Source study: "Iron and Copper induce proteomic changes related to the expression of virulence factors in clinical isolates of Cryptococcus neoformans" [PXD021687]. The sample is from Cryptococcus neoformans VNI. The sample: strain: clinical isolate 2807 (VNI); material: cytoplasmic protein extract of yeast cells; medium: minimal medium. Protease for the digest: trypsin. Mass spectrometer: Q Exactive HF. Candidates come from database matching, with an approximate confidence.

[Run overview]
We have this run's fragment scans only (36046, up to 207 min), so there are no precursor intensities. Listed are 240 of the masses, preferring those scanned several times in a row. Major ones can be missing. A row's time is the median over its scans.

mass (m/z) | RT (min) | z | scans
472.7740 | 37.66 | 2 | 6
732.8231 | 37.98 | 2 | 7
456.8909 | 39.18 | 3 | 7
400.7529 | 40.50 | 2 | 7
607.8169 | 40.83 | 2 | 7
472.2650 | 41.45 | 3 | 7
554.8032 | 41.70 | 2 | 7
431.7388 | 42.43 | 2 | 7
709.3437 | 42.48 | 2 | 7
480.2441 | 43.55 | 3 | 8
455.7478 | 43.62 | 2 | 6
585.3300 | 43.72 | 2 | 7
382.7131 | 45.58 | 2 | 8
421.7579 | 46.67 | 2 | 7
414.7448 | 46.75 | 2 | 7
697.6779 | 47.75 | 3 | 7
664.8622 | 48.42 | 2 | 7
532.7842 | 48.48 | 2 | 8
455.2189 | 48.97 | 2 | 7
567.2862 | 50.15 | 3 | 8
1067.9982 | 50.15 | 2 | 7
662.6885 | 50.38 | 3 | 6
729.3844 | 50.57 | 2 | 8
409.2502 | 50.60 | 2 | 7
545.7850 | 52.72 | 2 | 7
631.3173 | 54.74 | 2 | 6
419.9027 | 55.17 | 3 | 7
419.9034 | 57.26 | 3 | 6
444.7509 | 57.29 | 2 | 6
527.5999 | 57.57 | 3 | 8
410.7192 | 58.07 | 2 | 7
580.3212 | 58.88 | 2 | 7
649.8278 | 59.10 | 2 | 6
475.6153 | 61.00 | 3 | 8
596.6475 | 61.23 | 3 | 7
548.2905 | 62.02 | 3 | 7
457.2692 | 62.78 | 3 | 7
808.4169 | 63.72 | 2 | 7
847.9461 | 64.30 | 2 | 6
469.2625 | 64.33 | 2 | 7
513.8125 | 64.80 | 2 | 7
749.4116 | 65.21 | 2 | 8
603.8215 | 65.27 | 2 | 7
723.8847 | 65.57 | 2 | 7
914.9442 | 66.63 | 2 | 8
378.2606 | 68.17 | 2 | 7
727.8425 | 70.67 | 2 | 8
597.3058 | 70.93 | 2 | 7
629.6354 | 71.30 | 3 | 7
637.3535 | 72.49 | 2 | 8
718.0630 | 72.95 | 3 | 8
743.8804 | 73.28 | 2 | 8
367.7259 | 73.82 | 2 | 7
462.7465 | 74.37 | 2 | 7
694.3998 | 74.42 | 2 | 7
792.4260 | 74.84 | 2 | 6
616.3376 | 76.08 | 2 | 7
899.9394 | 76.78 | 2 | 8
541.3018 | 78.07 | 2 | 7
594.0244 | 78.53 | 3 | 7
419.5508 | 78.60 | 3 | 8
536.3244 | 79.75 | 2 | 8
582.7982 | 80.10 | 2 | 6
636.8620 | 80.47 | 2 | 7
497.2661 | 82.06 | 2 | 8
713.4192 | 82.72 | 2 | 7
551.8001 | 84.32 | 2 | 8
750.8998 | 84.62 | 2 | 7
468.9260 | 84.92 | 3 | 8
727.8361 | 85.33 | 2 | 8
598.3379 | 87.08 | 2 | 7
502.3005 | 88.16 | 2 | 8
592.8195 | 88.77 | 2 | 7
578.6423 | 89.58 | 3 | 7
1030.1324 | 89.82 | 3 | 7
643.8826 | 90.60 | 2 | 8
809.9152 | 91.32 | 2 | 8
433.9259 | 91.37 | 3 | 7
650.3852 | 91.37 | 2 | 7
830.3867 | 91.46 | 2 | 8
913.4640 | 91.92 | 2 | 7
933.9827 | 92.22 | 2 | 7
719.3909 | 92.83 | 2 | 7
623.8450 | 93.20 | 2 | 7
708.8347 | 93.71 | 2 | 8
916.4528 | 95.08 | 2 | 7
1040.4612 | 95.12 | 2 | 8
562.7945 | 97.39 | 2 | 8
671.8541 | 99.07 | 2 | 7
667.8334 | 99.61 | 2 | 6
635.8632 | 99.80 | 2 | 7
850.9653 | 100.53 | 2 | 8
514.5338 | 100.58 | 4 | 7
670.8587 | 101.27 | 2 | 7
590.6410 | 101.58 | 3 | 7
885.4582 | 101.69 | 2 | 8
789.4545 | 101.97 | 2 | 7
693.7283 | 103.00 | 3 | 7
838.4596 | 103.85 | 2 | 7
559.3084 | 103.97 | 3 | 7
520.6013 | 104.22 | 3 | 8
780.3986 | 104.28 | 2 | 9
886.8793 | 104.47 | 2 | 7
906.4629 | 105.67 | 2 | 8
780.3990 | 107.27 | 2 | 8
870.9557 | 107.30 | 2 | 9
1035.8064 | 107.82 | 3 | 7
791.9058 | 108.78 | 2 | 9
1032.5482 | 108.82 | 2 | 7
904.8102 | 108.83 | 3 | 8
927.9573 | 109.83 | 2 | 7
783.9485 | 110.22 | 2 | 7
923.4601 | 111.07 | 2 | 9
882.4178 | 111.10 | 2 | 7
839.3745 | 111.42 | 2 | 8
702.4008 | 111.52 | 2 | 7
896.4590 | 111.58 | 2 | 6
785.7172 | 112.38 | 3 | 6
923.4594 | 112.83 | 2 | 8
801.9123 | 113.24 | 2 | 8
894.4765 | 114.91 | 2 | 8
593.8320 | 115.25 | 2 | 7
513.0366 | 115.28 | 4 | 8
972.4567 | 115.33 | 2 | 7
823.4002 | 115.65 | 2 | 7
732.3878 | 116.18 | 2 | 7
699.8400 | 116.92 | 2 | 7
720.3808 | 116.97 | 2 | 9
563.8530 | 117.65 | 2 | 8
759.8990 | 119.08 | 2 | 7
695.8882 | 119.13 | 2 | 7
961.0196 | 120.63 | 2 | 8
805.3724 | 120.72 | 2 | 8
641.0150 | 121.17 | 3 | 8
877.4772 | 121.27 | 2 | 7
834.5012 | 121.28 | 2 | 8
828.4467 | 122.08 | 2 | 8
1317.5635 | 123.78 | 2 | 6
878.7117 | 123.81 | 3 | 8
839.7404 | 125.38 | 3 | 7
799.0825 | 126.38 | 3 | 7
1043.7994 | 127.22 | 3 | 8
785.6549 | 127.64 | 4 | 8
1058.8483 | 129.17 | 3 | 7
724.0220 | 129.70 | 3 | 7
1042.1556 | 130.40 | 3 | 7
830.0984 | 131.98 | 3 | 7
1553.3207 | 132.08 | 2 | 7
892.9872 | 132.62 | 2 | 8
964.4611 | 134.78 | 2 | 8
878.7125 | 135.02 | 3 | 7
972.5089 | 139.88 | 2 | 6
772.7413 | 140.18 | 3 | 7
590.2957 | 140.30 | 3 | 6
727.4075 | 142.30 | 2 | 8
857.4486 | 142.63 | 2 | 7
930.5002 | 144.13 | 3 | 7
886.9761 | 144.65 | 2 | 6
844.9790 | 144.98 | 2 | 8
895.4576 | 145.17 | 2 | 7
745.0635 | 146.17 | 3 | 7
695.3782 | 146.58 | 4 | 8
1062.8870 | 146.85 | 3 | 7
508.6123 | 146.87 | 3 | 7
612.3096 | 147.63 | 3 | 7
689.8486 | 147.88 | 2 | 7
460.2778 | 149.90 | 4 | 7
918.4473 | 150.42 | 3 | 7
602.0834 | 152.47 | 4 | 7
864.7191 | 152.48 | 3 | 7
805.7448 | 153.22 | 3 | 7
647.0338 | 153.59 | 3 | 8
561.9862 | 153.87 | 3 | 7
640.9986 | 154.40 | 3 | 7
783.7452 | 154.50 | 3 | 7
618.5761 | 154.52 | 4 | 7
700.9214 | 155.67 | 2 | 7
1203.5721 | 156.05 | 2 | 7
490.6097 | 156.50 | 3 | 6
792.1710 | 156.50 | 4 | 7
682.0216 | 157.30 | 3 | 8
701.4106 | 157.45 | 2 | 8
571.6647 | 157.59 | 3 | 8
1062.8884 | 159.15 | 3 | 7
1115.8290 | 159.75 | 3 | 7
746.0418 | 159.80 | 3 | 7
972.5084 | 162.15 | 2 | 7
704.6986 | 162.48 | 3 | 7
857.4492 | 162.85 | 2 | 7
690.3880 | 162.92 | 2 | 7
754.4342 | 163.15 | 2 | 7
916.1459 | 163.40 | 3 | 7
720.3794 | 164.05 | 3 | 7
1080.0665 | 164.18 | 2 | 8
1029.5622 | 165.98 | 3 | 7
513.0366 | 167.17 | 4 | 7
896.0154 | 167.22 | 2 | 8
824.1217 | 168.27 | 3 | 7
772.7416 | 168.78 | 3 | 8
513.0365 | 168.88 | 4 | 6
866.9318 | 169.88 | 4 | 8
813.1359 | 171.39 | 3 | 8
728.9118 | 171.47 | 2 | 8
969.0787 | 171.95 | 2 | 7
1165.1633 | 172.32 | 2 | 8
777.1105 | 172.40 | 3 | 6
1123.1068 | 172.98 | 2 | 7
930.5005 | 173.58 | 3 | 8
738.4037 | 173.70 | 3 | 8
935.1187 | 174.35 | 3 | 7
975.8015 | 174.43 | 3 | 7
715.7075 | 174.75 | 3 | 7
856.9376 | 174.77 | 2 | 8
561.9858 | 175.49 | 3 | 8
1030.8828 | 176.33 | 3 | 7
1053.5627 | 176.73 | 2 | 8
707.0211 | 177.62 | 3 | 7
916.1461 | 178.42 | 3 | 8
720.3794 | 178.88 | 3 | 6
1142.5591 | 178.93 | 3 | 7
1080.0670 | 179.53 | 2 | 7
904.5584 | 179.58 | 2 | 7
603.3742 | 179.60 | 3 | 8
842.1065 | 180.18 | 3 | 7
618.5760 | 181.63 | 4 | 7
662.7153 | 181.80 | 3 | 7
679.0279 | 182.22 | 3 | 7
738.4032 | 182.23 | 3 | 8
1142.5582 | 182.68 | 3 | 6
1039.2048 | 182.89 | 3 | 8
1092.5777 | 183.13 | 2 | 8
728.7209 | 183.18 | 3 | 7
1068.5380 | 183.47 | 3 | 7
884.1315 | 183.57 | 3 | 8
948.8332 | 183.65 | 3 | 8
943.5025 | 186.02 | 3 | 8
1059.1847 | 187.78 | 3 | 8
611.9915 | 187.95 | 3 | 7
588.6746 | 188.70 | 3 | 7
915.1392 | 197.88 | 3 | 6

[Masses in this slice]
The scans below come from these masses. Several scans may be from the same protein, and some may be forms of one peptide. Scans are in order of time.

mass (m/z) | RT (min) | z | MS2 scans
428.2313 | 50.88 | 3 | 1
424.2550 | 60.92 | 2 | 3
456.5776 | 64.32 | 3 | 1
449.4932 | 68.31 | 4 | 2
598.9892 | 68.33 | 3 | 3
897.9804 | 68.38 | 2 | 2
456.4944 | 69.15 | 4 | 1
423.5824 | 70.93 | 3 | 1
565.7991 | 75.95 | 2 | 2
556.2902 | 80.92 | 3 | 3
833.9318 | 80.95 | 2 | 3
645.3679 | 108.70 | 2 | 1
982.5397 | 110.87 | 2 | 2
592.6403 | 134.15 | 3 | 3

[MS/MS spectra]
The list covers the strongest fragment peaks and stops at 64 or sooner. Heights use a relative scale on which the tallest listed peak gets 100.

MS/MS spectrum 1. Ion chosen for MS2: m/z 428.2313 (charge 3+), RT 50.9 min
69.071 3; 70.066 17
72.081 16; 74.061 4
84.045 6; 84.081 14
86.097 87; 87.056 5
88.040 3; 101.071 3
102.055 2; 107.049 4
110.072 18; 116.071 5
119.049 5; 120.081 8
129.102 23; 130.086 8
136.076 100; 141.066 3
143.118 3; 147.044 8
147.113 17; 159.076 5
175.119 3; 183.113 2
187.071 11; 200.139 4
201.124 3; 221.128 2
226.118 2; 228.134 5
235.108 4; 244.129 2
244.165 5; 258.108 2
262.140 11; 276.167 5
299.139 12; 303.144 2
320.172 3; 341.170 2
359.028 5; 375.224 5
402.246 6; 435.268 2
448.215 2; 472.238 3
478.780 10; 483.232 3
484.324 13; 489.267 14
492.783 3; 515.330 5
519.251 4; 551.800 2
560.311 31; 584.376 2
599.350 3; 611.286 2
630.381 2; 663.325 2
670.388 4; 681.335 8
Top hit: SVDGGHKVQDIK - 0.70
From: DIS3-like exonuclease 2 (CNAG_03345, J9VXY1), if the peptide is right
Ions assigned:
69.071 3 = unassigned; 70.066 17 = unassigned
72.081 16 = immonium V; 74.061 4 = y1++
84.045 6 = immonium Q-NH3; 84.081 14 = immonium K-NH3
86.097 87 = immonium L/I; 87.056 5 = unassigned
88.040 3 = immonium D; 101.071 3 = immonium Q
102.055 2 = unassigned; 107.049 4 = unassigned
110.072 18 = immonium H; 116.071 5 = unassigned
119.049 5 = unassigned; 120.081 8 = unassigned
129.102 23 = y1-H2O; 130.086 8 = y1-NH3
136.076 100 = unassigned; 141.066 3 = unassigned
143.118 3 = unassigned; 147.044 8 = unassigned
147.113 17 = y1; 159.076 5 = unassigned
175.119 3 = unassigned; 183.113 2 = unassigned
187.071 11 = unassigned; 200.139 4 = unassigned
201.124 3 = unassigned; 221.128 2 = unassigned
226.118 2 = unassigned; 228.134 5 = unassigned
235.108 4 = unassigned; 244.129 2 = unassigned
244.165 5 = unassigned; 258.108 2 = unassigned
262.140 11 = unassigned; 276.167 5 = unassigned
299.139 12 = unassigned; 303.144 2 = unassigned
320.172 3 = unassigned; 341.170 2 = b7++
359.028 5 = unassigned; 375.224 5 = y3
402.246 6 = unassigned; 435.268 2 = unassigned
448.215 2 = unassigned; 472.238 3 = unassigned
478.780 10 = unassigned; 483.232 3 = unassigned
484.324 13 = unassigned; 489.267 14 = unassigned
492.783 3 = unassigned; 515.330 5 = unassigned
519.251 4 = unassigned; 551.800 2 = unassigned
560.311 31 = unassigned; 584.376 2 = unassigned
599.350 3 = unassigned; 611.286 2 = unassigned
630.381 2 = unassigned; 663.325 2 = b7-H2O
670.388 4 = unassigned; 681.335 8 = b7

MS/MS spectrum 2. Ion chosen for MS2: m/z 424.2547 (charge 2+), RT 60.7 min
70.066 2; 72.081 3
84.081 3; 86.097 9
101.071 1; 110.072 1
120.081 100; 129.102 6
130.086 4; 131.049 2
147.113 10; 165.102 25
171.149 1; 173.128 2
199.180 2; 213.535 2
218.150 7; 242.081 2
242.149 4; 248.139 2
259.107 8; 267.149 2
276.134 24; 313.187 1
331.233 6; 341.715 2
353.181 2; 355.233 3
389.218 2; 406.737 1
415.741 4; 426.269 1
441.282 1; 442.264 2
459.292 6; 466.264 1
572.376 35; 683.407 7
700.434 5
Top hit: FQIQLAK - 0.99
From: Large subunit ribosomal protein L14e (CNAG_04799, J9VSL1)
Ions assigned:
70.066 2 = unassigned; 72.081 3 = unassigned
84.081 3 = immonium K-NH3; 86.097 9 = immonium L/I
101.071 1 = immonium Q; 110.072 1 = unassigned
120.081 100 = immonium F; 129.102 6 = y1-H2O
130.086 4 = y1-NH3; 131.049 2 = unassigned
147.113 10 = y1; 165.102 25 = unassigned
171.149 1 = unassigned; 173.128 2 = unassigned
199.180 2 = unassigned; 213.535 2 = unassigned
218.150 7 = y2; 242.081 2 = unassigned
242.149 4 = QI internal; 248.139 2 = a2
259.107 8 = b2-NH3; 267.149 2 = unassigned
276.134 24 = b2; 313.187 1 = QLA internal
331.233 6 = y3; 341.715 2 = unassigned
353.181 2 = unassigned; 355.233 3 = IQL internal
389.218 2 = b3; 406.737 1 = unassigned
415.741 4 = precursor-NH3++; 426.269 1 = IQLA internal
441.282 1 = y4-H2O; 442.264 2 = y4-NH3
459.292 6 = y4; 466.264 1 = unassigned
572.376 35 = y5; 683.407 7 = y6-NH3
700.434 5 = y6

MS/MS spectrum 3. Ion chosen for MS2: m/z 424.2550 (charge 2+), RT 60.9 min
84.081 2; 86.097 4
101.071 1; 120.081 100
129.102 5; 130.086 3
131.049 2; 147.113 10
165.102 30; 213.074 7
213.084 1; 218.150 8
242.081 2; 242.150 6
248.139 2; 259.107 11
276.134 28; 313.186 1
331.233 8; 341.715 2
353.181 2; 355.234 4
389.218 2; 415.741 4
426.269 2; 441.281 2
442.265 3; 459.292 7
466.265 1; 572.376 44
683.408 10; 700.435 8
The same precursor as scan 2 and at about the same time. Shared peaks include that scan's b2, b3, y1, y2, y3, y4, y5 and y6.
Top hit: FQIQLAK - 0.99
From: Large subunit ribosomal protein L14e (CNAG_04799, J9VSL1)
Ions assigned:
84.081 2 = immonium K-NH3; 86.097 4 = immonium L/I
101.071 1 = immonium Q; 120.081 100 = immonium F
129.102 5 = y1-H2O; 130.086 3 = y1-NH3
131.049 2 = unassigned; 147.113 10 = y1
165.102 30 = unassigned; 213.074 7 = unassigned
213.084 1 = unassigned; 218.150 8 = y2
242.081 2 = unassigned; 242.150 6 = QI internal
248.139 2 = a2; 259.107 11 = b2-NH3
276.134 28 = b2; 313.186 1 = QLA internal
331.233 8 = y3; 341.715 2 = unassigned
353.181 2 = unassigned; 355.234 4 = IQL internal
389.218 2 = b3; 415.741 4 = precursor-NH3++
426.269 2 = IQLA internal; 441.281 2 = y4-H2O
442.265 3 = y4-NH3; 459.292 7 = y4
466.265 1 = unassigned; 572.376 44 = y5
683.408 10 = y6-NH3; 700.435 8 = y6

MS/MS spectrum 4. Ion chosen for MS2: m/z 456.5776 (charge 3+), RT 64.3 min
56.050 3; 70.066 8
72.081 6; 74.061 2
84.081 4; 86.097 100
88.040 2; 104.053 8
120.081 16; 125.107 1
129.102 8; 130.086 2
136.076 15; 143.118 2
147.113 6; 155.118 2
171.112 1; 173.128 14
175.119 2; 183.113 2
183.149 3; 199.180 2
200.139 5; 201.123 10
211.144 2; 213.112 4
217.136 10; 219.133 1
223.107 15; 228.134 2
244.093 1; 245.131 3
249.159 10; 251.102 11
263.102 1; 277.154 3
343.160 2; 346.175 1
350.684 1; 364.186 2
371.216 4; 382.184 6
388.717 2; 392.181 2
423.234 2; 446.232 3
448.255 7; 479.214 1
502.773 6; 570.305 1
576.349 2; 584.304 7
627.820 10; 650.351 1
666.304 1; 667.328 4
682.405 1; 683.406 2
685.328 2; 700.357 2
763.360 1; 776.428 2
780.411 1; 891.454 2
Top hit: not identified

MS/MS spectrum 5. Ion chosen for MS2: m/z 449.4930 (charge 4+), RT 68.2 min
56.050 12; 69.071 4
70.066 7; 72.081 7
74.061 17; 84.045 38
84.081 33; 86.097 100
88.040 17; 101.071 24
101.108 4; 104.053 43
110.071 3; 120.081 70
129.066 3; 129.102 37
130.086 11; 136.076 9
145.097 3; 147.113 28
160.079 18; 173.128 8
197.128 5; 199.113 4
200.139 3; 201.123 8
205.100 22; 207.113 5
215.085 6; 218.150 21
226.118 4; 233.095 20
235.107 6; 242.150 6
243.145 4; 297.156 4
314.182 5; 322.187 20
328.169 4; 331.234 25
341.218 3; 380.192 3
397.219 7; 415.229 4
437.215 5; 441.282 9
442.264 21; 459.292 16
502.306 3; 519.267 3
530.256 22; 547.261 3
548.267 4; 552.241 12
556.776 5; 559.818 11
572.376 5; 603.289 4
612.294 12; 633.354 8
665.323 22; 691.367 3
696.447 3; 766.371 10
Against scan 3, the neutral mass is about 947.45 Da heavier. Recurring here: that scan's y1, y2, y3, y4 and y5.
Top hit: KNATDFDRFQIQLAK - 0.99
From: Large subunit ribosomal protein L14e (CNAG_04799, J9VSL1)
Ions assigned:
56.050 12 = unassigned; 69.071 4 = unassigned
70.066 7 = unassigned; 72.081 7 = unassigned
74.061 17 = y1++; 84.045 38 = immonium Q-NH3
84.081 33 = immonium K-NH3; 86.097 100 = immonium L/I
88.040 17 = immonium D; 101.071 24 = immonium Q
101.108 4 = a1; 104.053 43 = unassigned
110.071 3 = unassigned; 120.081 70 = immonium F
129.066 3 = unassigned; 129.102 37 = y1-H2O
130.086 11 = y1-NH3; 136.076 9 = unassigned
145.097 3 = unassigned; 147.113 28 = y1
160.079 18 = unassigned; 173.128 8 = unassigned
197.128 5 = unassigned; 199.113 4 = b4-H2O++
200.139 3 = y2-H2O; 201.123 8 = y2-NH3
205.100 22 = unassigned; 207.113 5 = unassigned
215.085 6 = unassigned; 218.150 21 = y2
226.118 4 = b2-NH3; 233.095 20 = unassigned
235.107 6 = unassigned; 242.150 6 = QI internal
243.145 4 = b2; 297.156 4 = b3-NH3
314.182 5 = b3; 322.187 20 = unassigned
328.169 4 = unassigned; 331.234 25 = y3
341.218 3 = unassigned; 380.192 3 = unassigned
397.219 7 = b4-H2O; 415.229 4 = b4
437.215 5 = unassigned; 441.282 9 = y4-H2O
442.264 21 = y4-NH3; 459.292 16 = y4
502.306 3 = y8++; 519.267 3 = unassigned
530.256 22 = b5; 547.261 3 = DRFQ internal
548.267 4 = b9++; 552.241 12 = unassigned
556.776 5 = unassigned; 559.818 11 = y9++
572.376 5 = y5; 603.289 4 = b10-H2O++
612.294 12 = b10++; 633.354 8 = y10++
665.323 22 = unassigned; 691.367 3 = unassigned
696.447 3 = unassigned; 766.371 10 = unassigned

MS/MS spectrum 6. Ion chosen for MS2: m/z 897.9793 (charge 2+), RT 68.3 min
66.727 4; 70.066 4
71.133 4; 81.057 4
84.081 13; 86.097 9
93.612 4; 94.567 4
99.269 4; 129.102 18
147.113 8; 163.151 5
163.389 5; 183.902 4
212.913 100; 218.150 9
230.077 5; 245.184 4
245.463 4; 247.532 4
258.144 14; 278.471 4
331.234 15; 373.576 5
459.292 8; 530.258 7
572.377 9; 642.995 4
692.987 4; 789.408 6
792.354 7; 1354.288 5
The same neutral mass as scan 5, at another charge and at about the same time. The peaks in common include that scan's b5, y1, y2, y3, y4 and y5.
Top hit: KNATDFDRFQIQLAK - 0.99
From: Large subunit ribosomal protein L14e (CNAG_04799, J9VSL1)
Ions assigned:
66.727 4 = unassigned; 70.066 4 = unassigned
71.133 4 = unassigned; 81.057 4 = unassigned
84.081 13 = immonium K-NH3; 86.097 9 = immonium L/I
93.612 4 = unassigned; 94.567 4 = unassigned
99.269 4 = unassigned; 129.102 18 = y1-H2O
147.113 8 = y1; 163.151 5 = unassigned
163.389 5 = unassigned; 183.902 4 = unassigned
212.913 100 = unassigned; 218.150 9 = y2
230.077 5 = unassigned; 245.184 4 = unassigned
245.463 4 = unassigned; 247.532 4 = unassigned
258.144 14 = unassigned; 278.471 4 = unassigned
331.234 15 = y3; 373.576 5 = unassigned
459.292 8 = y4; 530.258 7 = b5
572.377 9 = y5; 642.995 4 = unassigned
692.987 4 = unassigned; 789.408 6 = b13++
792.354 7 = b7; 1354.288 5 = unassigned

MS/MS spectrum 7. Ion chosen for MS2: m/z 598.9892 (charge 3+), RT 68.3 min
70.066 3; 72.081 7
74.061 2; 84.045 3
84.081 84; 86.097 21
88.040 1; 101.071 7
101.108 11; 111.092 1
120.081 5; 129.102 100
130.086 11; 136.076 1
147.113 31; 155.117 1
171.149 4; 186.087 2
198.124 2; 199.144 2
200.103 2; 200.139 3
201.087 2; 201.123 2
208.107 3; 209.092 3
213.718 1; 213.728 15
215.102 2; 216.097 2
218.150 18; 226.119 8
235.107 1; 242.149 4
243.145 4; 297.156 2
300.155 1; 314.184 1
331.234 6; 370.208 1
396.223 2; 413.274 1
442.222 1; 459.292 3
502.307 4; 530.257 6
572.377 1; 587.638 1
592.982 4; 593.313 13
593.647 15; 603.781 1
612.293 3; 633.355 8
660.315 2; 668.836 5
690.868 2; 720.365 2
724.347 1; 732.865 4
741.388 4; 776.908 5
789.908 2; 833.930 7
The same neutral mass as scan 6, in a different charge state and at about the same time. Recurring here: that scan's b5, y1, y2, y3, y4 and y5.
Top hit: KNATDFDRFQIQLAK - 0.99
From: Large subunit ribosomal protein L14e (CNAG_04799, J9VSL1)
Ions assigned:
70.066 3 = unassigned; 72.081 7 = unassigned
74.061 2 = y1++; 84.045 3 = immonium Q-NH3
84.081 84 = immonium K-NH3; 86.097 21 = immonium L/I
88.040 1 = immonium D; 101.071 7 = immonium Q
101.108 11 = a1; 111.092 1 = unassigned
120.081 5 = immonium F; 129.102 100 = y1-H2O
130.086 11 = y1-NH3; 136.076 1 = unassigned
147.113 31 = y1; 155.117 1 = unassigned
171.149 4 = unassigned; 186.087 2 = NA internal
198.124 2 = unassigned; 199.144 2 = unassigned
200.103 2 = unassigned; 200.139 3 = y2-H2O
201.087 2 = unassigned; 201.123 2 = y2-NH3
208.107 3 = unassigned; 209.092 3 = unassigned
213.718 1 = unassigned; 213.728 15 = unassigned
215.102 2 = unassigned; 216.097 2 = unassigned
218.150 18 = y2; 226.119 8 = b2-NH3
235.107 1 = unassigned; 242.149 4 = QI internal
243.145 4 = b2; 297.156 2 = b3-NH3
300.155 1 = unassigned; 314.184 1 = b3
331.234 6 = y3; 370.208 1 = QIQ internal
396.223 2 = unassigned; 413.274 1 = unassigned
442.222 1 = unassigned; 459.292 3 = y4
502.307 4 = y8++; 530.257 6 = b5
572.377 1 = y5; 587.638 1 = unassigned
592.982 4 = precursor-H2O+++; 593.313 13 = precursor-NH3+++
593.647 15 = precursor-NH3+++ 13C; 603.781 1 = b10-NH3++
612.293 3 = b10++; 633.355 8 = y10++
660.315 2 = unassigned; 668.836 5 = b11++
690.868 2 = y11++; 720.365 2 = unassigned
724.347 1 = b12-NH3++; 732.865 4 = b12++
741.388 4 = y12++; 776.908 5 = y13++
789.908 2 = unassigned; 833.930 7 = y14++

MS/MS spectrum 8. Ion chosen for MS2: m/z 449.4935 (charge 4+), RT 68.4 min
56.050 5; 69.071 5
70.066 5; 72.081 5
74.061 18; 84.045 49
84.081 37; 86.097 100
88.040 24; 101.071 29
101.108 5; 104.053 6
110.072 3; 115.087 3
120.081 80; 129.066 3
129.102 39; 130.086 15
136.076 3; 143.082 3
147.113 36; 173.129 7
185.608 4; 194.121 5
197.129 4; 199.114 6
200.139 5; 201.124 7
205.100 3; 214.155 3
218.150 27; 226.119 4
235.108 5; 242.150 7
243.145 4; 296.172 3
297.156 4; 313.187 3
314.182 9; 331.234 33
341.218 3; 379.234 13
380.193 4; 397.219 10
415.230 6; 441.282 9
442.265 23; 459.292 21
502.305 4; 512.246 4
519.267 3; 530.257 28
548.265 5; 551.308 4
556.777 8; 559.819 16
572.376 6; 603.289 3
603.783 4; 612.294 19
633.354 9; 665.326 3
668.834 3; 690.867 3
The same neutral mass as scan 6, at another charge and at about the same time. Recurring here: that scan's b5, y1, y2, y3, y4 and y5.
Top hit: KNATDFDRFQIQLAK - 0.99
From: Large subunit ribosomal protein L14e (CNAG_04799, J9VSL1)
Ions assigned:
56.050 5 = unassigned; 69.071 5 = unassigned
70.066 5 = unassigned; 72.081 5 = unassigned
74.061 18 = y1++; 84.045 49 = immonium Q-NH3
84.081 37 = immonium K-NH3; 86.097 100 = immonium L/I
88.040 24 = immonium D; 101.071 29 = immonium Q
101.108 5 = a1; 104.053 6 = unassigned
110.072 3 = unassigned; 115.087 3 = unassigned
120.081 80 = immonium F; 129.066 3 = unassigned
129.102 39 = y1-H2O; 130.086 15 = y1-NH3
136.076 3 = unassigned; 143.082 3 = unassigned
147.113 36 = y1; 173.129 7 = unassigned
185.608 4 = unassigned; 194.121 5 = unassigned
197.129 4 = unassigned; 199.114 6 = b4-H2O++
200.139 5 = y2-H2O; 201.124 7 = y2-NH3
205.100 3 = unassigned; 214.155 3 = QI-CO internal
218.150 27 = y2; 226.119 4 = b2-NH3
235.108 5 = unassigned; 242.150 7 = QI internal
243.145 4 = b2; 296.172 3 = b3-H2O
297.156 4 = b3-NH3; 313.187 3 = QLA internal
314.182 9 = b3; 331.234 33 = y3
341.218 3 = unassigned; 379.234 13 = unassigned
380.193 4 = unassigned; 397.219 10 = b4-H2O
415.230 6 = b4; 441.282 9 = y4-H2O
442.265 23 = y4-NH3; 459.292 21 = y4
502.305 4 = y8++; 512.246 4 = b5-H2O
519.267 3 = unassigned; 530.257 28 = b5
548.265 5 = b9++; 551.308 4 = y9-NH3++
556.777 8 = unassigned; 559.819 16 = y9++
572.376 6 = y5; 603.289 3 = b10-H2O++
603.783 4 = b10-NH3++; 612.294 19 = b10++
633.354 9 = y10++; 665.326 3 = unassigned
668.834 3 = b11++; 690.867 3 = y11++

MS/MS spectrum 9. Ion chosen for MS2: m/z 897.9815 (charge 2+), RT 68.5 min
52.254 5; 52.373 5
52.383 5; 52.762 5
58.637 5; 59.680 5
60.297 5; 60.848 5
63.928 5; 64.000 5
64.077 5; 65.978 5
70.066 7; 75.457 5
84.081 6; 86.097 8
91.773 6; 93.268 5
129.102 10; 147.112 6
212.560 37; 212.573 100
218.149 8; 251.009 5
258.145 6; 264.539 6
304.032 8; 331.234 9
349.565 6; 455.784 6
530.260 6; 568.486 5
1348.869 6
Same neutral mass as scan 7, at another charge and at about the same time. Shared peaks include that scan's b5, y1, y2 and y3.
Top hit: KNATDFDRFQIQLAK - 0.90
From: Large subunit ribosomal protein L14e (CNAG_04799, J9VSL1)
Ions assigned:
52.254 5 = unassigned; 52.373 5 = unassigned
52.383 5 = unassigned; 52.762 5 = unassigned
58.637 5 = unassigned; 59.680 5 = unassigned
60.297 5 = unassigned; 60.848 5 = unassigned
63.928 5 = unassigned; 64.000 5 = unassigned
64.077 5 = unassigned; 65.978 5 = unassigned
70.066 7 = unassigned; 75.457 5 = unassigned
84.081 6 = immonium K-NH3; 86.097 8 = immonium L/I
91.773 6 = unassigned; 93.268 5 = unassigned
129.102 10 = y1-H2O; 147.112 6 = y1
212.560 37 = unassigned; 212.573 100 = unassigned
218.149 8 = y2; 251.009 5 = unassigned
258.145 6 = unassigned; 264.539 6 = unassigned
304.032 8 = unassigned; 331.234 9 = y3
349.565 6 = unassigned; 455.784 6 = unassigned
530.260 6 = b5; 568.486 5 = unassigned
1348.869 6 = unassigned

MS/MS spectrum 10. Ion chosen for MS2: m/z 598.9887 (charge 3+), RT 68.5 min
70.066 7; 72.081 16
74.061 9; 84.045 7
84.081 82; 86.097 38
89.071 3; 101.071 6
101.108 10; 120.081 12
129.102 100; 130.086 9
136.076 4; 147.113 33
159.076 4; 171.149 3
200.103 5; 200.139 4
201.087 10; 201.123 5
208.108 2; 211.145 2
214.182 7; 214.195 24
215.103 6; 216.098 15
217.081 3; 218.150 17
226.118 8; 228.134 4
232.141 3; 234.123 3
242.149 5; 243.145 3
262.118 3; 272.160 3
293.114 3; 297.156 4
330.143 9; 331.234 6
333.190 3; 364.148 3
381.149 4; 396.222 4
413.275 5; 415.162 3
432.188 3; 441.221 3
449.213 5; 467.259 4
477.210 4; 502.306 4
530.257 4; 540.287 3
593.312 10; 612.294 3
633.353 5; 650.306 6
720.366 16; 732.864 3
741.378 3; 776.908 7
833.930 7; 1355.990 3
Same neutral mass as scan 6, in a different charge state and at about the same time. Recurring here: scan 6's b5, y1, y2 and y3.
Top hit: KNATDFDRFQIQLAK - 0.99
From: Large subunit ribosomal protein L14e (CNAG_04799, J9VSL1)
Ions assigned:
70.066 7 = unassigned; 72.081 16 = unassigned
74.061 9 = y1++; 84.045 7 = immonium Q-NH3
84.081 82 = immonium K-NH3; 86.097 38 = immonium L/I
89.071 3 = unassigned; 101.071 6 = immonium Q
101.108 10 = a1; 120.081 12 = immonium F
129.102 100 = y1-H2O; 130.086 9 = y1-NH3
136.076 4 = unassigned; 147.113 33 = y1
159.076 4 = unassigned; 171.149 3 = unassigned
200.103 5 = unassigned; 200.139 4 = y2-H2O
201.087 10 = unassigned; 201.123 5 = y2-NH3
208.108 2 = unassigned; 211.145 2 = unassigned
214.182 7 = unassigned; 214.195 24 = unassigned
215.103 6 = unassigned; 216.098 15 = unassigned
217.081 3 = unassigned; 218.150 17 = y2
226.118 8 = b2-NH3; 228.134 4 = unassigned
232.141 3 = unassigned; 234.123 3 = unassigned
242.149 5 = unassigned; 243.145 3 = b2
262.118 3 = unassigned; 272.160 3 = unassigned
293.114 3 = unassigned; 297.156 4 = b3-NH3
330.143 9 = unassigned; 331.234 6 = y3
333.190 3 = unassigned; 364.148 3 = TDF internal
381.149 4 = unassigned; 396.222 4 = unassigned
413.275 5 = unassigned; 415.162 3 = unassigned
432.188 3 = unassigned; 441.221 3 = unassigned
449.213 5 = unassigned; 467.259 4 = unassigned
477.210 4 = unassigned; 502.306 4 = y8++
530.257 4 = b5; 540.287 3 = unassigned
593.312 10 = precursor-NH3+++; 612.294 3 = b10++
633.353 5 = y10++; 650.306 6 = unassigned
720.366 16 = unassigned; 732.864 3 = b12++
741.378 3 = unassigned; 776.908 7 = y13++
833.930 7 = y14++; 1355.990 3 = unassigned

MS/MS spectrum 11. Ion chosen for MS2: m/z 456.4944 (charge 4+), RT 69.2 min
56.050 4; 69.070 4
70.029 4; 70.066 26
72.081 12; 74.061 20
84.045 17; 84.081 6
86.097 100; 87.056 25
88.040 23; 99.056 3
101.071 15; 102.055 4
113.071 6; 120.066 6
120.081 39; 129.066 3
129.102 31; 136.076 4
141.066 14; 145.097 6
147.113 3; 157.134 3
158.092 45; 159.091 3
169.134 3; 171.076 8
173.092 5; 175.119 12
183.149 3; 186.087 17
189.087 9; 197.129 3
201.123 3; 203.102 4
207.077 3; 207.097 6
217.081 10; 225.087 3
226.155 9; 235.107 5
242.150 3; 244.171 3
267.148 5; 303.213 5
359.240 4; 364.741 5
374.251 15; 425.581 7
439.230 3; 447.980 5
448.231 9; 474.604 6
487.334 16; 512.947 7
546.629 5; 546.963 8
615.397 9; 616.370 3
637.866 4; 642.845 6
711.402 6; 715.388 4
Top hit: NATDFDRFQIQLAKR - 0.99
From: Large subunit ribosomal protein L14e (CNAG_04799, J9VSL1)
Ions assigned:
56.050 4 = unassigned; 69.070 4 = unassigned
70.029 4 = unassigned; 70.066 26 = unassigned
72.081 12 = unassigned; 74.061 20 = immonium T
84.045 17 = immonium Q-NH3; 84.081 6 = immonium K-NH3
86.097 100 = immonium L/I; 87.056 25 = a1
88.040 23 = immonium D; 99.056 3 = unassigned
101.071 15 = immonium Q; 102.055 4 = unassigned
113.071 6 = unassigned; 120.066 6 = unassigned
120.081 39 = immonium F; 129.066 3 = unassigned
129.102 31 = unassigned; 136.076 4 = unassigned
141.066 14 = unassigned; 145.097 6 = AT-CO internal
147.113 3 = unassigned; 157.134 3 = unassigned
158.092 45 = a2; 159.091 3 = unassigned
169.134 3 = unassigned; 171.076 8 = unassigned
173.092 5 = AT internal; 175.119 12 = y1
183.149 3 = unassigned; 186.087 17 = b2
189.087 9 = TD-CO internal; 197.129 3 = unassigned
201.123 3 = unassigned; 203.102 4 = unassigned
207.077 3 = unassigned; 207.097 6 = unassigned
217.081 10 = TD internal; 225.087 3 = unassigned
226.155 9 = unassigned; 235.107 5 = unassigned
242.150 3 = QI internal; 244.171 3 = y4++
267.148 5 = unassigned; 303.213 5 = y2
359.240 4 = unassigned; 364.741 5 = y6++
374.251 15 = y3; 425.581 7 = y10+++
439.230 3 = unassigned; 447.980 5 = unassigned
448.231 9 = unassigned; 474.604 6 = y11+++
487.334 16 = y4; 512.947 7 = y12+++
546.629 5 = y13+++; 546.963 8 = y13+++ 13C
615.397 9 = y5; 616.370 3 = unassigned
637.866 4 = y10++; 642.845 6 = unassigned
711.402 6 = y11++; 715.388 4 = unassigned

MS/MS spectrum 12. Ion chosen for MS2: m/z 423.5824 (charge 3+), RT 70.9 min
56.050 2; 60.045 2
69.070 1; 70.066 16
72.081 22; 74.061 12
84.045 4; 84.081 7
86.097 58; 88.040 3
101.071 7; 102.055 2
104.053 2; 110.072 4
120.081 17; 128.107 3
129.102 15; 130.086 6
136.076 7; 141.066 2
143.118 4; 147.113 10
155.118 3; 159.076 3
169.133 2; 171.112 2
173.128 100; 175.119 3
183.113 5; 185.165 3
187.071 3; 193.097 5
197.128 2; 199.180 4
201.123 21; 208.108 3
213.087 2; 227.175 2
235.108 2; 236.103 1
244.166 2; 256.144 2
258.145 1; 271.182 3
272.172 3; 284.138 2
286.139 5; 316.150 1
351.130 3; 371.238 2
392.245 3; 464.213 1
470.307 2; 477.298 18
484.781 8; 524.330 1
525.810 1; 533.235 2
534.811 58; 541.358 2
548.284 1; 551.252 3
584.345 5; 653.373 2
Top hit: TVDGLLELRPR - 0.99
From: Dolichyl-diphosphooligosaccharide--protein glycosyltransferase subunit 1 (CNAG_04715, J9VTC9)
Ions assigned:
56.050 2 = unassigned; 60.045 2 = unassigned
69.070 1 = unassigned; 70.066 16 = immonium P
72.081 22 = immonium V; 74.061 12 = a1
84.045 4 = immonium E-H2O; 84.081 7 = unassigned
86.097 58 = immonium L/I; 88.040 3 = immonium D
101.071 7 = unassigned; 102.055 2 = immonium E
104.053 2 = unassigned; 110.072 4 = unassigned
120.081 17 = unassigned; 128.107 3 = unassigned
129.102 15 = unassigned; 130.086 6 = unassigned
136.076 7 = unassigned; 141.066 2 = unassigned
143.118 4 = GL-CO internal; 147.113 10 = unassigned
155.118 3 = unassigned; 159.076 3 = unassigned
169.133 2 = unassigned; 171.112 2 = GL internal
173.128 100 = a2; 175.119 3 = y1
183.113 5 = b2-H2O; 185.165 3 = unassigned
187.071 3 = unassigned; 193.097 5 = unassigned
197.128 2 = unassigned; 199.180 4 = LL-CO internal
201.123 21 = b2; 208.108 3 = unassigned
213.087 2 = unassigned; 227.175 2 = LL internal
235.108 2 = unassigned; 236.103 1 = unassigned
244.166 2 = unassigned; 256.144 2 = unassigned
258.145 1 = unassigned; 271.182 3 = y4++
272.172 3 = y2; 284.138 2 = unassigned
286.139 5 = DGL internal; 316.150 1 = b3
351.130 3 = unassigned; 371.238 2 = unassigned
392.245 3 = y6++; 464.213 1 = unassigned
470.307 2 = unassigned; 477.298 18 = y8++
484.781 8 = unassigned; 524.330 1 = y4-NH3
525.810 1 = y9-H2O++; 533.235 2 = unassigned
534.811 58 = y9++; 541.358 2 = y4
548.284 1 = unassigned; 551.252 3 = unassigned
584.345 5 = y10++; 653.373 2 = y5-NH3

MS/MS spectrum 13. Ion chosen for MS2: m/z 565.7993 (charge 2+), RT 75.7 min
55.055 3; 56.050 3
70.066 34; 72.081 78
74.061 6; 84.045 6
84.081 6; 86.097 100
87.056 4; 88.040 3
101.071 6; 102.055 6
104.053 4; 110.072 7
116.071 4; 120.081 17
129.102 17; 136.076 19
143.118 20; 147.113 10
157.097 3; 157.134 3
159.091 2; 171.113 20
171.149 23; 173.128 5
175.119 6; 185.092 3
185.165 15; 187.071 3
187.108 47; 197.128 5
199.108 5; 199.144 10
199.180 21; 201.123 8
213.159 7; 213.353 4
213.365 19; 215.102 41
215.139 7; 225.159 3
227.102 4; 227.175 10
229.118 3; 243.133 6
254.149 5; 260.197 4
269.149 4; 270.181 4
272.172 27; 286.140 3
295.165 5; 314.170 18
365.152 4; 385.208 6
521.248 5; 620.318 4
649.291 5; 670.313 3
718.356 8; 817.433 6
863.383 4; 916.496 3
Top hit: DVVVDDVELK - 0.50
From: Dolichyl-diphosphooligosaccharide--protein glycosyltransferase subunit 1 (CNAG_04715, J9VTC9), if the peptide is right
Ions assigned:
55.055 3 = unassigned; 56.050 3 = unassigned
70.066 34 = unassigned; 72.081 78 = immonium V
74.061 6 = unassigned; 84.045 6 = immonium E-H2O
84.081 6 = immonium K-NH3; 86.097 100 = immonium L/I
87.056 4 = unassigned; 88.040 3 = a1
101.071 6 = unassigned; 102.055 6 = immonium E
104.053 4 = unassigned; 110.072 7 = unassigned
116.071 4 = unassigned; 120.081 17 = unassigned
129.102 17 = y1-H2O; 136.076 19 = unassigned
143.118 20 = unassigned; 147.113 10 = y1
157.097 3 = unassigned; 157.134 3 = unassigned
159.091 2 = unassigned; 171.113 20 = unassigned
171.149 23 = VV-CO internal; 173.128 5 = unassigned
175.119 6 = unassigned; 185.092 3 = unassigned
185.165 15 = unassigned; 187.071 3 = unassigned
187.108 47 = a2; 197.128 5 = unassigned
199.108 5 = unassigned; 199.144 10 = VV internal
199.180 21 = unassigned; 201.123 8 = VE-CO internal
213.159 7 = unassigned; 213.353 4 = unassigned
213.365 19 = unassigned; 215.102 41 = b2
215.139 7 = EL-CO internal; 225.159 3 = unassigned
227.102 4 = unassigned; 227.175 10 = unassigned
229.118 3 = VE internal; 243.133 6 = EL internal
254.149 5 = unassigned; 260.197 4 = y2
269.149 4 = unassigned; 270.181 4 = unassigned
272.172 27 = unassigned; 286.140 3 = unassigned
295.165 5 = unassigned; 314.170 18 = b3
365.152 4 = unassigned; 385.208 6 = unassigned
521.248 5 = unassigned; 620.318 4 = unassigned
649.291 5 = unassigned; 670.313 3 = unassigned
718.356 8 = y6; 817.433 6 = y7
863.383 4 = unassigned; 916.496 3 = y8

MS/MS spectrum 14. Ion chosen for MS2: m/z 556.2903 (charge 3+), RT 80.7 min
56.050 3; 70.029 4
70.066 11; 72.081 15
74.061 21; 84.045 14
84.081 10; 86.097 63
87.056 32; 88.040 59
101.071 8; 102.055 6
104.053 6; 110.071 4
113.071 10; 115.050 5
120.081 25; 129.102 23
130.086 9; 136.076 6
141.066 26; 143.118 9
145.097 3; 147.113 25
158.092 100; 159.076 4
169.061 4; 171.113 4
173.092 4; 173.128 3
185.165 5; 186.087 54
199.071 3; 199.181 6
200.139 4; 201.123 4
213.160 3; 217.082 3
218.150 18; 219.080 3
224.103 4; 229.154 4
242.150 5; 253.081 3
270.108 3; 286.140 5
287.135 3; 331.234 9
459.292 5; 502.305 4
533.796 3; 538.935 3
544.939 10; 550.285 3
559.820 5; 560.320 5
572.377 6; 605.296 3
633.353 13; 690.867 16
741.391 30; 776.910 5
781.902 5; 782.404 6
Compared with scan 5, this peptide measures about 128.09 Da lighter. Recurring here: that scan's y1++, y2, y3, y4, y5, y8++, y9++ and y10++. Moved by the same mass: scan 5's b3 to 186.087 (b2 here), b4 to 287.135 (b3 here).
Top hit: NATDFDRFQIQLAK - 0.99
From: Large subunit ribosomal protein L14e (CNAG_04799, J9VSL1)
Ions assigned:
56.050 3 = unassigned; 70.029 4 = unassigned
70.066 11 = unassigned; 72.081 15 = unassigned
74.061 21 = y1++; 84.045 14 = immonium Q-NH3
84.081 10 = immonium K-NH3; 86.097 63 = immonium L/I
87.056 32 = a1; 88.040 59 = immonium D
101.071 8 = immonium Q; 102.055 6 = unassigned
104.053 6 = unassigned; 110.071 4 = unassigned
113.071 10 = unassigned; 115.050 5 = unassigned
120.081 25 = immonium F; 129.102 23 = y1-H2O
130.086 9 = y1-NH3; 136.076 6 = unassigned
141.066 26 = unassigned; 143.118 9 = unassigned
145.097 3 = AT-CO internal; 147.113 25 = y1
158.092 100 = a2; 159.076 4 = unassigned
169.061 4 = b2-NH3; 171.113 4 = unassigned
173.092 4 = AT internal; 173.128 3 = unassigned
185.165 5 = unassigned; 186.087 54 = b2
199.071 3 = TD-H2O internal; 199.181 6 = unassigned
200.139 4 = y2-H2O; 201.123 4 = y2-NH3
213.160 3 = unassigned; 217.082 3 = TD internal
218.150 18 = y2; 219.080 3 = unassigned
224.103 4 = unassigned; 229.154 4 = unassigned
242.150 5 = QI internal; 253.081 3 = unassigned
270.108 3 = b3-NH3; 286.140 5 = unassigned
287.135 3 = b3; 331.234 9 = y3
459.292 5 = y4; 502.305 4 = y8++
533.796 3 = unassigned; 538.935 3 = unassigned
544.939 10 = unassigned; 550.285 3 = precursor-H2O+++
559.820 5 = y9++; 560.320 5 = y9++ 13C
572.377 6 = y5; 605.296 3 = unassigned
633.353 13 = y10++; 690.867 16 = y11++
741.391 30 = y12++; 776.910 5 = y13++
781.902 5 = unassigned; 782.404 6 = unassigned

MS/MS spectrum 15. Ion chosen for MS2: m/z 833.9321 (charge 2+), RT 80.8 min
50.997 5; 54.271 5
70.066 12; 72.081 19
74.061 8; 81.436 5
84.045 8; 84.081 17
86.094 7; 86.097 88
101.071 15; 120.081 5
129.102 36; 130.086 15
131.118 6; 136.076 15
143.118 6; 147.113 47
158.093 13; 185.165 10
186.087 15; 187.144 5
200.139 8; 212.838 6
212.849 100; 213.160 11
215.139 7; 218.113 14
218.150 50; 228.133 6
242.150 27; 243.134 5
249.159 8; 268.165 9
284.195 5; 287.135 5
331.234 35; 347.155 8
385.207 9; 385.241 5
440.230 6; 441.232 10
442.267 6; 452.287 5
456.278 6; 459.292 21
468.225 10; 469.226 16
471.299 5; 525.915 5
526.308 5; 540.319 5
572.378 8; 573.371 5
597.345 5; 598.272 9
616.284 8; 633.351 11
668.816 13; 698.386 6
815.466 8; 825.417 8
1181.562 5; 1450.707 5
The same neutral mass as scan 14, in a different charge state and at about the same time. Recurring here: that scan's b2, b3, y1, y2, y3, y4, y5 and y10++.
Top hit: NATDFDRFQIQLAK - 0.99
From: Large subunit ribosomal protein L14e (CNAG_04799, J9VSL1)
Ions assigned:
50.997 5 = unassigned; 54.271 5 = unassigned
70.066 12 = unassigned; 72.081 19 = unassigned
74.061 8 = immonium T; 81.436 5 = unassigned
84.045 8 = immonium Q-NH3; 84.081 17 = immonium K-NH3
86.094 7 = unassigned; 86.097 88 = immonium L/I
101.071 15 = immonium Q; 120.081 5 = immonium F
129.102 36 = y1-H2O; 130.086 15 = y1-NH3
131.118 6 = unassigned; 136.076 15 = unassigned
143.118 6 = unassigned; 147.113 47 = y1
158.093 13 = a2; 185.165 10 = unassigned
186.087 15 = b2; 187.144 5 = unassigned
200.139 8 = y2-H2O; 212.838 6 = unassigned
212.849 100 = unassigned; 213.160 11 = unassigned
215.139 7 = unassigned; 218.113 14 = unassigned
218.150 50 = y2; 228.133 6 = unassigned
242.150 27 = unassigned; 243.134 5 = unassigned
249.159 8 = unassigned; 268.165 9 = unassigned
284.195 5 = unassigned; 287.135 5 = b3
331.234 35 = y3; 347.155 8 = unassigned
385.207 9 = unassigned; 385.241 5 = unassigned
440.230 6 = unassigned; 441.232 10 = unassigned
442.267 6 = y4-NH3; 452.287 5 = unassigned
456.278 6 = unassigned; 459.292 21 = y4
468.225 10 = unassigned; 469.226 16 = unassigned
471.299 5 = unassigned; 525.915 5 = unassigned
526.308 5 = unassigned; 540.319 5 = unassigned
572.378 8 = y5; 573.371 5 = unassigned
597.345 5 = unassigned; 598.272 9 = unassigned
616.284 8 = unassigned; 633.351 11 = y10++
668.816 13 = b11++; 698.386 6 = unassigned
815.466 8 = unassigned; 825.417 8 = precursor-NH3++
1181.562 5 = unassigned; 1450.707 5 = unassigned

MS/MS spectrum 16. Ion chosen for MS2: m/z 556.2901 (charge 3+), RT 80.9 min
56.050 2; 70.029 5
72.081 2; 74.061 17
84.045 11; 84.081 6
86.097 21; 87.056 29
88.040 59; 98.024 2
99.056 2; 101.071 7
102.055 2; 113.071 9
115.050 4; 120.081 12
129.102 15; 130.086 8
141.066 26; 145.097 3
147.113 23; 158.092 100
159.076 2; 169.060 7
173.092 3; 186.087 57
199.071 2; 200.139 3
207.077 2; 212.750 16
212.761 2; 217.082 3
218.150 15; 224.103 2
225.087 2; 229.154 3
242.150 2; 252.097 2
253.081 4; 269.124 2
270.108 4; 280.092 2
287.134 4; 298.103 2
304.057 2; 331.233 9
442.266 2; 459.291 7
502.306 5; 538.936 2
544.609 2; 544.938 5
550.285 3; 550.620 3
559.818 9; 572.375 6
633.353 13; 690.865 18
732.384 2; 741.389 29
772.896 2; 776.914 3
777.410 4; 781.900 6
Same precursor as scan 14 and at about the same time. Recurring here: scan 14's y4, y5, y8++, y9++, y10++, y11++, y12++ and y13++.
Top hit: NATDFDRFQIQLAK - 0.99
From: Large subunit ribosomal protein L14e (CNAG_04799, J9VSL1)
Ions assigned:
56.050 2 = unassigned; 70.029 5 = unassigned
72.081 2 = unassigned; 74.061 17 = y1++
84.045 11 = immonium Q-NH3; 84.081 6 = immonium K-NH3
86.097 21 = immonium L/I; 87.056 29 = a1
88.040 59 = immonium D; 98.024 2 = unassigned
99.056 2 = unassigned; 101.071 7 = immonium Q
102.055 2 = unassigned; 113.071 9 = unassigned
115.050 4 = unassigned; 120.081 12 = immonium F
129.102 15 = y1-H2O; 130.086 8 = y1-NH3
141.066 26 = unassigned; 145.097 3 = AT-CO internal
147.113 23 = y1; 158.092 100 = a2
159.076 2 = unassigned; 169.060 7 = b2-NH3
173.092 3 = AT internal; 186.087 57 = b2
199.071 2 = TD-H2O internal; 200.139 3 = y2-H2O
207.077 2 = unassigned; 212.750 16 = unassigned
212.761 2 = unassigned; 217.082 3 = TD internal
218.150 15 = y2; 224.103 2 = unassigned
225.087 2 = unassigned; 229.154 3 = unassigned
242.150 2 = QI internal; 252.097 2 = unassigned
253.081 4 = unassigned; 269.124 2 = b3-H2O
270.108 4 = b3-NH3; 280.092 2 = unassigned
287.134 4 = b3; 298.103 2 = unassigned
304.057 2 = unassigned; 331.233 9 = y3
442.266 2 = y4-NH3; 459.291 7 = y4
502.306 5 = y8++; 538.936 2 = unassigned
544.609 2 = unassigned; 544.938 5 = unassigned
550.285 3 = precursor-H2O+++; 550.620 3 = precursor-H2O+++ 13C
559.818 9 = y9++; 572.375 6 = y5
633.353 13 = y10++; 690.865 18 = y11++
732.384 2 = y12-H2O++; 741.389 29 = y12++
772.896 2 = unassigned; 776.914 3 = y13++
777.410 4 = y13++ 13C; 781.900 6 = unassigned

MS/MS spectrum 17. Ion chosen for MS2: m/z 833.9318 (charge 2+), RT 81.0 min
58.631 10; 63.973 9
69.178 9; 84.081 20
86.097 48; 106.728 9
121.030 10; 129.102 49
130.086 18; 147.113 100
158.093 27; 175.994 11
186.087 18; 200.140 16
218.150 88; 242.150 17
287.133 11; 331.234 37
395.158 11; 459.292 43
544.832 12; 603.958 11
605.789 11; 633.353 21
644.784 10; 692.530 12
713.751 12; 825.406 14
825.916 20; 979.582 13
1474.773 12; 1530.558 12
The same neutral mass as scan 14, at another charge and at about the same time. The peaks in common include scan 14's b2, b3, y1, y2, y3, y4 and y10++.
Top hit: NATDFDRFQIQLAK - 0.99
From: Large subunit ribosomal protein L14e (CNAG_04799, J9VSL1)
Ions assigned:
58.631 10 = unassigned; 63.973 9 = unassigned
69.178 9 = unassigned; 84.081 20 = immonium K-NH3
86.097 48 = immonium L/I; 106.728 9 = unassigned
121.030 10 = unassigned; 129.102 49 = y1-H2O
130.086 18 = y1-NH3; 147.113 100 = y1
158.093 27 = a2; 175.994 11 = unassigned
186.087 18 = b2; 200.140 16 = y2-H2O
218.150 88 = y2; 242.150 17 = QI internal
287.133 11 = b3; 331.234 37 = y3
395.158 11 = unassigned; 459.292 43 = y4
544.832 12 = unassigned; 603.958 11 = unassigned
605.789 11 = unassigned; 633.353 21 = y10++
644.784 10 = unassigned; 692.530 12 = unassigned
713.751 12 = unassigned; 825.406 14 = unassigned
825.916 20 = unassigned; 979.582 13 = unassigned
1474.773 12 = unassigned; 1530.558 12 = unassigned

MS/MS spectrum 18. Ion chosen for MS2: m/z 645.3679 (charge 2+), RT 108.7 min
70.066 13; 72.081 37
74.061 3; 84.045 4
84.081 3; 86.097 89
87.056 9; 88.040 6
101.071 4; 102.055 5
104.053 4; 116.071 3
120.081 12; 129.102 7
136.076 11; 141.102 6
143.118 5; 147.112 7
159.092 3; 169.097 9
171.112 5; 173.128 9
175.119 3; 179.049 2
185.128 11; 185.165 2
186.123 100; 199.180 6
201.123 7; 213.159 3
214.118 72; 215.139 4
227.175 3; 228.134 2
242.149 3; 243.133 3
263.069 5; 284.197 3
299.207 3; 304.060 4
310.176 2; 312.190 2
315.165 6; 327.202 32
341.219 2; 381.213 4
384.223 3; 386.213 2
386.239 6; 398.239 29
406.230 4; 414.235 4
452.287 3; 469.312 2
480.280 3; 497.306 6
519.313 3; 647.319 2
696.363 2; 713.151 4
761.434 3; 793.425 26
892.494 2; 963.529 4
Top hit: NVLAVPFMTGIK - 0.99
From: Dolichyl-diphosphooligosaccharide--protein glycosyltransferase subunit 1 (CNAG_04715, J9VTC9)
Ions assigned:
70.066 13 = immonium P; 72.081 37 = immonium V
74.061 3 = immonium T; 84.045 4 = unassigned
84.081 3 = immonium K-NH3; 86.097 89 = immonium L/I
87.056 9 = a1; 88.040 6 = unassigned
101.071 4 = unassigned; 102.055 5 = unassigned
104.053 4 = immonium M; 116.071 3 = unassigned
120.081 12 = immonium F; 129.102 7 = y1-H2O
136.076 11 = unassigned; 141.102 6 = unassigned
143.118 5 = AV-CO internal; 147.112 7 = y1
159.092 3 = unassigned; 169.097 9 = unassigned
171.112 5 = AV internal; 173.128 9 = unassigned
175.119 3 = unassigned; 179.049 2 = unassigned
185.128 11 = LA internal; 185.165 2 = VL-CO internal
186.123 100 = a2; 199.180 6 = unassigned
201.123 7 = unassigned; 213.159 3 = VL internal
214.118 72 = b2; 215.139 4 = unassigned
227.175 3 = unassigned; 228.134 2 = unassigned
242.149 3 = unassigned; 243.133 3 = unassigned
263.069 5 = unassigned; 284.197 3 = VLA internal
299.207 3 = a3; 304.060 4 = unassigned
310.176 2 = b3-NH3; 312.190 2 = unassigned
315.165 6 = unassigned; 327.202 32 = b3
341.219 2 = unassigned; 381.213 4 = b4-NH3
384.223 3 = unassigned; 386.213 2 = unassigned
386.239 6 = unassigned; 398.239 29 = b4
406.230 4 = unassigned; 414.235 4 = unassigned
452.287 3 = unassigned; 469.312 2 = a5
480.280 3 = b5-NH3; 497.306 6 = b5
519.313 3 = unassigned; 647.319 2 = PFMTGI internal
696.363 2 = unassigned; 713.151 4 = unassigned
761.434 3 = unassigned; 793.425 26 = y7
892.494 2 = y8; 963.529 4 = y9

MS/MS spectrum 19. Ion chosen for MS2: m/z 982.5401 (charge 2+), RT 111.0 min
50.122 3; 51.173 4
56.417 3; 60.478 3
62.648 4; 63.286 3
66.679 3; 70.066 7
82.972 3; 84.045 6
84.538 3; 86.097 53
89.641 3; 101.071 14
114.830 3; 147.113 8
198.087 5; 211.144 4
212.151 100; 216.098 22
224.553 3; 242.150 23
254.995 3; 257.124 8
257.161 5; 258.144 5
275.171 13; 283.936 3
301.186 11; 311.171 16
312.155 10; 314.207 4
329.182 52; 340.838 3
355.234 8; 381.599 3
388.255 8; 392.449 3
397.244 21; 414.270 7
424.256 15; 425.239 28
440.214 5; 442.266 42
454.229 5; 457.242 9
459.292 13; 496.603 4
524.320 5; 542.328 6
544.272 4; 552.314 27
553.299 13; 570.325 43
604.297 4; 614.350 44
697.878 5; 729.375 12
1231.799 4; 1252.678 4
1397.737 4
Top hit: unassigned

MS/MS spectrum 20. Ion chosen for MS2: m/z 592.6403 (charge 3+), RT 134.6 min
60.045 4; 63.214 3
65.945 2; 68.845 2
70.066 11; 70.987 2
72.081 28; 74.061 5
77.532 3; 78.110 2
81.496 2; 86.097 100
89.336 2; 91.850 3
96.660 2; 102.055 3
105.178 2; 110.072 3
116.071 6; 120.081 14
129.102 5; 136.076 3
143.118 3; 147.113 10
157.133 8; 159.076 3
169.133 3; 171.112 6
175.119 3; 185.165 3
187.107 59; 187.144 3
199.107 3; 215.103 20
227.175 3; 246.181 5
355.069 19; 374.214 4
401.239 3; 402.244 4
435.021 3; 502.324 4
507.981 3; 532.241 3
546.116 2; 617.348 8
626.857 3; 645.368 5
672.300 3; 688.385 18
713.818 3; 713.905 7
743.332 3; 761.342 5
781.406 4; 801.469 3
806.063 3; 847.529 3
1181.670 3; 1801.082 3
Top hit: no reliable match

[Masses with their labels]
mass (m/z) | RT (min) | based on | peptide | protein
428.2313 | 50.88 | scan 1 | SVDGGHKVQDIK (uncertain) | DIS3-like exonuclease 2 (J9VXY1), if the peptide is right
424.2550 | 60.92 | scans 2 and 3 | FQIQLAK | Large subunit ribosomal protein L14e (J9VSL1)
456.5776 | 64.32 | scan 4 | unknown | -
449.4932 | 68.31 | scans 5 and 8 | KNATDFDRFQIQLAK | Large subunit ribosomal protein L14e (J9VSL1)
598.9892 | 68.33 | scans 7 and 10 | KNATDFDRFQIQLAK | Large subunit ribosomal protein L14e (J9VSL1)
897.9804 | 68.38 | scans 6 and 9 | KNATDFDRFQIQLAK | Large subunit ribosomal protein L14e (J9VSL1)
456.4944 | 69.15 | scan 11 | NATDFDRFQIQLAKR | Large subunit ribosomal protein L14e (J9VSL1)
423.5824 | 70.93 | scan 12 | TVDGLLELRPR | Dolichyl-diphosphooligosaccharide--protein glycosyltransferase subunit 1 (J9VTC9)
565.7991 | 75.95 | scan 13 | DVVVDDVELK (only a guess) | Dolichyl-diphosphooligosaccharide--protein glycosyltransferase subunit 1 (J9VTC9), if the peptide is right
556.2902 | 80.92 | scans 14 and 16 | NATDFDRFQIQLAK | Large subunit ribosomal protein L14e (J9VSL1)
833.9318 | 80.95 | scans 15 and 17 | NATDFDRFQIQLAK | Large subunit ribosomal protein L14e (J9VSL1)
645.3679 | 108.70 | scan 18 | NVLAVPFMTGIK | Dolichyl-diphosphooligosaccharide--protein glycosyltransferase subunit 1 (J9VTC9)
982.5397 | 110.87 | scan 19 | unknown | -
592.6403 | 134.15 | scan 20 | unknown | -

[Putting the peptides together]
- Scans 2, 3, 5, 6, 7, 8, 9, 10, 11, 14, 15, 16 and 17: 4 peptides of Large subunit ribosomal protein L14e (CNAG_04799, J9VSL1). These scans cover residues 106-121 of its 139 residues.
- Scans 12 and 18: 2 peptides of Dolichyl-diphosphooligosaccharide--protein glycosyltransferase subunit 1 (CNAG_04715, J9VTC9). These scans cover residues 322-332 and 364-375 of its 480 residues. Scan 13 may belong here too.